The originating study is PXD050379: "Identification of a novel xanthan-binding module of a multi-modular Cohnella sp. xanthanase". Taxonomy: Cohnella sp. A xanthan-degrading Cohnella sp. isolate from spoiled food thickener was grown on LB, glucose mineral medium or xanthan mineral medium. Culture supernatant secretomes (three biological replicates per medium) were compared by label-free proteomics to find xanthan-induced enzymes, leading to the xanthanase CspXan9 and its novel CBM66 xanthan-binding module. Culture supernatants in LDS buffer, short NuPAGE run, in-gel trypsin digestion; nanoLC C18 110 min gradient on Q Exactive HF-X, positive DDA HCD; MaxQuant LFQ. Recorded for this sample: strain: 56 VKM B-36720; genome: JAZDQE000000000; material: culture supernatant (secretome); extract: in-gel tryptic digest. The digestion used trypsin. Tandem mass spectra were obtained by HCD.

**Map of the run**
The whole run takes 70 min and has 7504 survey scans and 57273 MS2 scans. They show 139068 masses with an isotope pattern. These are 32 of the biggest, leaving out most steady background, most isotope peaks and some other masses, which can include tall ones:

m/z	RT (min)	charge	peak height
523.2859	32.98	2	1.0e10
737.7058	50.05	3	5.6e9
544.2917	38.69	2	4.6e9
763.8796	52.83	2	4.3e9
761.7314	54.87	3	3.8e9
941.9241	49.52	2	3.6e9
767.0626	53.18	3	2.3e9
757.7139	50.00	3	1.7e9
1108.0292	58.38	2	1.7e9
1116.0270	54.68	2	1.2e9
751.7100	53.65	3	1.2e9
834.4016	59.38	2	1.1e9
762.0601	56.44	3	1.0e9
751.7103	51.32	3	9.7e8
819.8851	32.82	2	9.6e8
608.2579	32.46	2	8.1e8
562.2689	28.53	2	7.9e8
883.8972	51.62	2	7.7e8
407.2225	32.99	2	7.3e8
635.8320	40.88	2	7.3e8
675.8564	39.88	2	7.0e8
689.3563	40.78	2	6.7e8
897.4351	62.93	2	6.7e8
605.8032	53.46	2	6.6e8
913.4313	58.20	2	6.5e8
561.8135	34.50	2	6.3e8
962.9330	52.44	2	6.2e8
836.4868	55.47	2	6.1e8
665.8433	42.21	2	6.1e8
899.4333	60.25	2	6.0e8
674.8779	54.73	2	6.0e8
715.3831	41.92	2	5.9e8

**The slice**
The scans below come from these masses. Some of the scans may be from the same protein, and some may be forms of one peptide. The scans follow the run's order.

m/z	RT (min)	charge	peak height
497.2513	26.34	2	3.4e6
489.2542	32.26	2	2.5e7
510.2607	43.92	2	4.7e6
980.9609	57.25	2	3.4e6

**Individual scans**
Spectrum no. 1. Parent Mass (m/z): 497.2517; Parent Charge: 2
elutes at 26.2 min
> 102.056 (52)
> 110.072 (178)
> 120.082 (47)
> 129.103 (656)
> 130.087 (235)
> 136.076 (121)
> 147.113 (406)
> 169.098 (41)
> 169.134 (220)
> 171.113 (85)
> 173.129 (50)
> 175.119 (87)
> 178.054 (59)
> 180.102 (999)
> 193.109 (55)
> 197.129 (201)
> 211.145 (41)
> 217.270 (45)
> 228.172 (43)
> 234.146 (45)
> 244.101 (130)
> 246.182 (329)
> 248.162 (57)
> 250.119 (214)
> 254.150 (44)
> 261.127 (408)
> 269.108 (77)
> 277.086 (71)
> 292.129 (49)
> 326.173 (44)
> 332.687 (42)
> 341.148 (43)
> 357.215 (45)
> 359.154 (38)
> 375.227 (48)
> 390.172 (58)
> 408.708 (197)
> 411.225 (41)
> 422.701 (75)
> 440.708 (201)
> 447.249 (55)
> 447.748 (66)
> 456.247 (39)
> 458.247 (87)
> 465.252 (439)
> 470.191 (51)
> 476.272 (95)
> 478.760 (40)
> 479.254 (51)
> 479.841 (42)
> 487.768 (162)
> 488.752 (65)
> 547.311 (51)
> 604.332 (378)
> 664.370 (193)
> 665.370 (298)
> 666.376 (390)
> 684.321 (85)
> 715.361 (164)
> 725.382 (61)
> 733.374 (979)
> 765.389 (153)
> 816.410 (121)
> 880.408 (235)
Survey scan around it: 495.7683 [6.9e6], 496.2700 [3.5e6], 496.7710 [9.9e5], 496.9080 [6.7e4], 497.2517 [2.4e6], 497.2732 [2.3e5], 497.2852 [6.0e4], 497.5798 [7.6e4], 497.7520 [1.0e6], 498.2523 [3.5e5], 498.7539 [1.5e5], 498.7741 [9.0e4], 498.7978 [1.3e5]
First choice: LM(ox)EGATEVK (0.99)
Peak assignments:
> 102.056 (52) imm. E
> 110.072 (178) none
> 120.082 (47) none
> 129.103 (656) y1-H2O+
> 130.087 (235) y1-NH3+
> 136.076 (121) none
> 147.113 (406) y1+
> 169.098 (41) none
> 169.134 (220) none
> 171.113 (85) none
> 173.129 (50) none
> 175.119 (87) none
> 178.054 (59) none
> 180.102 (999) none
> 193.109 (55) none
> 197.129 (201) b2-CH4SO+
> 211.145 (41) none
> 217.270 (45) none
> 228.172 (43) y2-H2O+
> 234.146 (45) none
> 244.101 (130) none
> 246.182 (329) y2+
> 248.162 (57) none
> 250.119 (214) none
> 254.150 (44) none
> 261.127 (408) b2+
> 269.108 (77) none
> 277.086 (71) none
> 292.129 (49) none
> 326.173 (44) b3-CH4SO+
> 332.687 (42) none
> 341.148 (43) none
> 357.215 (45) y3-H2O+
> 359.154 (38) int EGAT
> 375.227 (48) y3+
> 390.172 (58) b3+
> 408.708 (197) y8-CH4SO++
> 411.225 (41) none
> 422.701 (75) none
> 440.708 (201) y8++
> 447.249 (55) none
> 447.748 (66) none
> 456.247 (39) none
> 458.247 (87) none
> 465.252 (439) prec-CH4SO++
> 470.191 (51) none
> 476.272 (95) y4+
> 478.760 (40) none
> 479.254 (51) none
> 479.841 (42) none
> 487.768 (162) none
> 488.752 (65) none
> 547.311 (51) y5+
> 604.332 (378) y6+
> 664.370 (193) none
> 665.370 (298) none
> 666.376 (390) none
> 684.321 (85) b7-CH4SO+
> 715.361 (164) y7-H2O+
> 725.382 (61) none
> 733.374 (979) y7+
> 765.389 (153) none
> 816.410 (121) y8-CH4SO+
> 880.408 (235) y8+

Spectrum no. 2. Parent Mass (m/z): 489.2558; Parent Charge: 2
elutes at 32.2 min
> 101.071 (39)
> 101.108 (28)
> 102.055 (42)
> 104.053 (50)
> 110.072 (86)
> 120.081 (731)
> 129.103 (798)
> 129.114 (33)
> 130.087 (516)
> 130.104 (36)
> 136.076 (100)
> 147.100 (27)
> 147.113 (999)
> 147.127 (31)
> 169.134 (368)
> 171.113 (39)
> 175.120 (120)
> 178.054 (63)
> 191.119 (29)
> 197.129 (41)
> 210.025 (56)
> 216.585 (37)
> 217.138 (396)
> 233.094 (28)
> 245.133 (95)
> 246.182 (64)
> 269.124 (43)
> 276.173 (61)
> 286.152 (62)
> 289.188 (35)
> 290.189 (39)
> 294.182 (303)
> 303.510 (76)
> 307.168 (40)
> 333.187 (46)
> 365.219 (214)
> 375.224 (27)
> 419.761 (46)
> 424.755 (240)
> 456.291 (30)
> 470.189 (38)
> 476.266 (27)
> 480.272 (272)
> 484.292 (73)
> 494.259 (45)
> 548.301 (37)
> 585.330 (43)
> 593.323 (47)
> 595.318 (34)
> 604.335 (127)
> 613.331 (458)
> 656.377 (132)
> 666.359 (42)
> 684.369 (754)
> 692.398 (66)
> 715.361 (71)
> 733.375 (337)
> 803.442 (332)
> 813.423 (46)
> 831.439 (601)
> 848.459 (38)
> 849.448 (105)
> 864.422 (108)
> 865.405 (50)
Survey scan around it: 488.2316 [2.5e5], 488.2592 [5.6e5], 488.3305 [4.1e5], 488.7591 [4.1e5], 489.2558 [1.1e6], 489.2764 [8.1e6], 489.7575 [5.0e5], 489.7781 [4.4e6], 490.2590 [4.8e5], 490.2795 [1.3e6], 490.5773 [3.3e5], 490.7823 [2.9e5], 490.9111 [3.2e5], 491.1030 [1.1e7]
Against scan 1, the neutral mass is about 15.99 Da lighter. The peaks in common include that scan's y1+, y2+, y3+, y6+ and y7+. Shifted by that mass: that scan's b2+ to 245.13, y8+ to 864.42.
First choice: LMEGATEVK (0.99)
Peak assignments:
> 101.071 (39) none
> 101.108 (28) imm. K
> 102.055 (42) imm. E
> 104.053 (50) imm. M
> 110.072 (86) none
> 120.081 (731) none
> 129.103 (798) y1-H2O+
> 129.114 (33) none
> 130.087 (516) y1-NH3+
> 130.104 (36) y1-H2O+ M+1
> 136.076 (100) none
> 147.100 (27) none
> 147.113 (999) y1+
> 147.127 (31) none
> 169.134 (368) none
> 171.113 (39) none
> 175.120 (120) none
> 178.054 (63) none
> 191.119 (29) none
> 197.129 (41) none
> 210.025 (56) none
> 216.585 (37) none
> 217.138 (396) a2+
> 233.094 (28) none
> 245.133 (95) b2+
> 246.182 (64) y2+
> 269.124 (43) none
> 276.173 (61) none
> 286.152 (62) none
> 289.188 (35) none
> 290.189 (39) none
> 294.182 (303) none
> 303.510 (76) none
> 307.168 (40) none
> 333.187 (46) none
> 365.219 (214) none
> 375.224 (27) y3+
> 419.761 (46) none
> 424.755 (240) none
> 456.291 (30) none
> 470.189 (38) none
> 476.266 (27) none
> 480.272 (272) none
> 484.292 (73) none
> 494.259 (45) none
> 548.301 (37) none
> 585.330 (43) none
> 593.323 (47) none
> 595.318 (34) none
> 604.335 (127) y6+
> 613.331 (458) none
> 656.377 (132) none
> 666.359 (42) none
> 684.369 (754) none
> 692.398 (66) none
> 715.361 (71) y7-H2O+
> 733.375 (337) y7+
> 803.442 (332) none
> 813.423 (46) none
> 831.439 (601) none
> 848.459 (38) none
> 849.448 (105) none
> 864.422 (108) y8+
> 865.405 (50) none

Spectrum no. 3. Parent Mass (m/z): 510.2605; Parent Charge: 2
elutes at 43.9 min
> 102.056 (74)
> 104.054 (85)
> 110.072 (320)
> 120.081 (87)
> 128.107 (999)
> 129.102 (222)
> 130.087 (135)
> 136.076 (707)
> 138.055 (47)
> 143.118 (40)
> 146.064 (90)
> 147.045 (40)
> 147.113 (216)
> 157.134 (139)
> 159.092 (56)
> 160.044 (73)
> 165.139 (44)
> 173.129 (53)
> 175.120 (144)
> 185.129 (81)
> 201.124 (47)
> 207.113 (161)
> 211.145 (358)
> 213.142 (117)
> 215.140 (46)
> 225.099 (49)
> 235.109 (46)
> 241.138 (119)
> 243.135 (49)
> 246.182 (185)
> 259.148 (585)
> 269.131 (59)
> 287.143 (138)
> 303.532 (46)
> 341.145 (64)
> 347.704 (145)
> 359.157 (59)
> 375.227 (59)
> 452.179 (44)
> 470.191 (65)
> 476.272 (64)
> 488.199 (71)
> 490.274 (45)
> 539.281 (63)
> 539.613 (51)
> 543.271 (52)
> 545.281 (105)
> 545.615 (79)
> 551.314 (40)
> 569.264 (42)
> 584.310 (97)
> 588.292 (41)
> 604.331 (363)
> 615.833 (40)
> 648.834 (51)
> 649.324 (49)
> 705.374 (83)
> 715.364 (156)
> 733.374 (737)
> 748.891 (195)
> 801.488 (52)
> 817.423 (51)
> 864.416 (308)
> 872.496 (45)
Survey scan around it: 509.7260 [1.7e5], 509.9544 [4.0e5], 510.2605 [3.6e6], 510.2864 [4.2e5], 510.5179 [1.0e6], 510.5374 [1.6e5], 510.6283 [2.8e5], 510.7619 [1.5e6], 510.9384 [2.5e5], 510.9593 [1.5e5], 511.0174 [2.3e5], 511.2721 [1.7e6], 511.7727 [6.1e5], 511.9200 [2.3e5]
Relative to scan 2, this peptide measures about 42.01 Da heavier. Shared peaks include scan 2's y1+, y2+, y3+, y6+, y7+ and y8+. Shifted by that mass: scan 2's b2+ to 287.14.
First choice: (ac)-LMEGATEVK (0.80)
Peak assignments:
> 102.056 (74) imm. E
> 104.054 (85) imm. M
> 110.072 (320) none
> 120.081 (87) none
> 128.107 (999) a1+
> 129.102 (222) y1-H2O+
> 130.087 (135) y1-NH3+
> 136.076 (707) none
> 138.055 (47) none
> 143.118 (40) none
> 146.064 (90) none
> 147.045 (40) none
> 147.113 (216) y1+
> 157.134 (139) none
> 159.092 (56) none
> 160.044 (73) none
> 165.139 (44) none
> 173.129 (53) none
> 175.120 (144) none
> 185.129 (81) none
> 201.124 (47) none
> 207.113 (161) none
> 211.145 (358) none
> 213.142 (117) none
> 215.140 (46) none
> 225.099 (49) none
> 235.109 (46) none
> 241.138 (119) none
> 243.135 (49) none
> 246.182 (185) y2+
> 259.148 (585) a2+
> 269.131 (59) b2-H2O+
> 287.143 (138) b2+
> 303.532 (46) none
> 341.145 (64) none
> 347.704 (145) none
> 359.157 (59) int EGAT
> 375.227 (59) y3+
> 452.179 (44) none
> 470.191 (65) none
> 476.272 (64) y4+
> 488.199 (71) none
> 490.274 (45) none
> 539.281 (63) none
> 539.613 (51) none
> 543.271 (52) none
> 545.281 (105) none
> 545.615 (79) none
> 551.314 (40) none
> 569.264 (42) none
> 584.310 (97) none
> 588.292 (41) none
> 604.331 (363) y6+
> 615.833 (40) none
> 648.834 (51) none
> 649.324 (49) none
> 705.374 (83) none
> 715.364 (156) y7-H2O+
> 733.374 (737) y7+
> 748.891 (195) none
> 801.488 (52) none
> 817.423 (51) none
> 864.416 (308) y8+
> 872.496 (45) none

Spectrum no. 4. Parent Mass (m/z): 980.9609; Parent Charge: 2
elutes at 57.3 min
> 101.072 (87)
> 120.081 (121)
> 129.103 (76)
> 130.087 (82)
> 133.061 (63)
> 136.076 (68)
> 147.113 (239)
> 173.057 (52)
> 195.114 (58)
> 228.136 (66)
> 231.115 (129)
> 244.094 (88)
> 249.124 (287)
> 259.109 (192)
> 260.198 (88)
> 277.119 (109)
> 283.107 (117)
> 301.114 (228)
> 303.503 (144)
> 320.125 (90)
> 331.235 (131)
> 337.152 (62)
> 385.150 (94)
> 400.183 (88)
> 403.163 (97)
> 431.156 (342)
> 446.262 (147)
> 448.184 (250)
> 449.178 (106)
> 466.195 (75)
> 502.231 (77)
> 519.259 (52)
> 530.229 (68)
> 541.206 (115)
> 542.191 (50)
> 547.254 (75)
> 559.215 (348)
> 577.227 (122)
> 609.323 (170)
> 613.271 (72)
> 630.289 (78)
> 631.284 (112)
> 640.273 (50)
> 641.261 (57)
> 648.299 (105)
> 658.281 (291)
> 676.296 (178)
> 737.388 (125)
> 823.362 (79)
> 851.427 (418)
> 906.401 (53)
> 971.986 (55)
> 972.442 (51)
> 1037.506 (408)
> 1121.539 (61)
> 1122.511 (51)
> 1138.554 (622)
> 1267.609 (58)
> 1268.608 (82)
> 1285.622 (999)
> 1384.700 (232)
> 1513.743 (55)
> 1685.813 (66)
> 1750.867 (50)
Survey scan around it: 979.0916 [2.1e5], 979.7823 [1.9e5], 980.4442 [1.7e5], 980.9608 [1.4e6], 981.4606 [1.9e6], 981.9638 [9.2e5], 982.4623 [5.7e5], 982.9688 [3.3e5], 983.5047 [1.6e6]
First choice: EFGDQVFTWNQYDAIK (0.99)
Peak assignments:
> 101.072 (87) imm. Q
> 120.081 (121) imm. F
> 129.103 (76) y1-H2O+
> 130.087 (82) y1-NH3+
> 133.061 (63) none
> 136.076 (68) imm. Y
> 147.113 (239) y1+
> 173.057 (52) int GD
> 195.114 (58) none
> 228.136 (66) int QV
> 231.115 (129) none
> 244.094 (88) int DQ
> 249.124 (287) a2+
> 259.109 (192) b2-H2O+
> 260.198 (88) y2+
> 277.119 (109) b2+
> 283.107 (117) none
> 301.114 (228) int GDQ
> 303.503 (144) none
> 320.125 (90) int FGD
> 331.235 (131) y3+
> 337.152 (62) none
> 385.150 (94) none
> 400.183 (88) int GDQV
> 403.163 (97) none
> 431.156 (342) b4-H2O+
> 446.262 (147) y4+
> 448.184 (250) int FGDQ
> 449.178 (106) none
> 466.195 (75) none
> 502.231 (77) none
> 519.259 (52) y8++
> 530.229 (68) none
> 541.206 (115) none
> 542.191 (50) none
> 547.254 (75) none
> 559.215 (348) b5-H2O+
> 577.227 (122) b5+
> 609.323 (170) y5+
> 613.271 (72) none
> 630.289 (78) none
> 631.284 (112) none
> 640.273 (50) none
> 641.261 (57) none
> 648.299 (105) a6+
> 658.281 (291) b6-H2O+
> 676.296 (178) b6+
> 737.388 (125) y6+
> 823.362 (79) b7+
> 851.427 (418) y7+
> 906.401 (53) b8-H2O+
> 971.986 (55) none
> 972.442 (51) prec-NH3++
> 1037.506 (408) y8+
> 1121.539 (61) y9-NH3+
> 1122.511 (51) none
> 1138.554 (622) y9+
> 1267.609 (58) y10-H2O+
> 1268.608 (82) y10-NH3+
> 1285.622 (999) y10+
> 1384.700 (232) y11+
> 1513.743 (55) none
> 1685.813 (66) none
> 1750.867 (50) none

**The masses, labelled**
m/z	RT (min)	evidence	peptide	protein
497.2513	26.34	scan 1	LM(ox)EGATEVK	icd
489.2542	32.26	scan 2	LMEGATEVK	icd
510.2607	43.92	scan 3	(ac)-LMEGATEVK (uncertain)	icd, if the peptide is right
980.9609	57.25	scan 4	EFGDQVFTWNQYDAIK	icd

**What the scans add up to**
- Scans 1, 2 and 4: 2 peptides of Isocitrate dehydrogenase [NADP] (icd, A0ABT6TD27, Cohnella hashimotonis). These scans cover residues 252-267 and 411-419 of its 431 residues. Scan 3 may belong here too.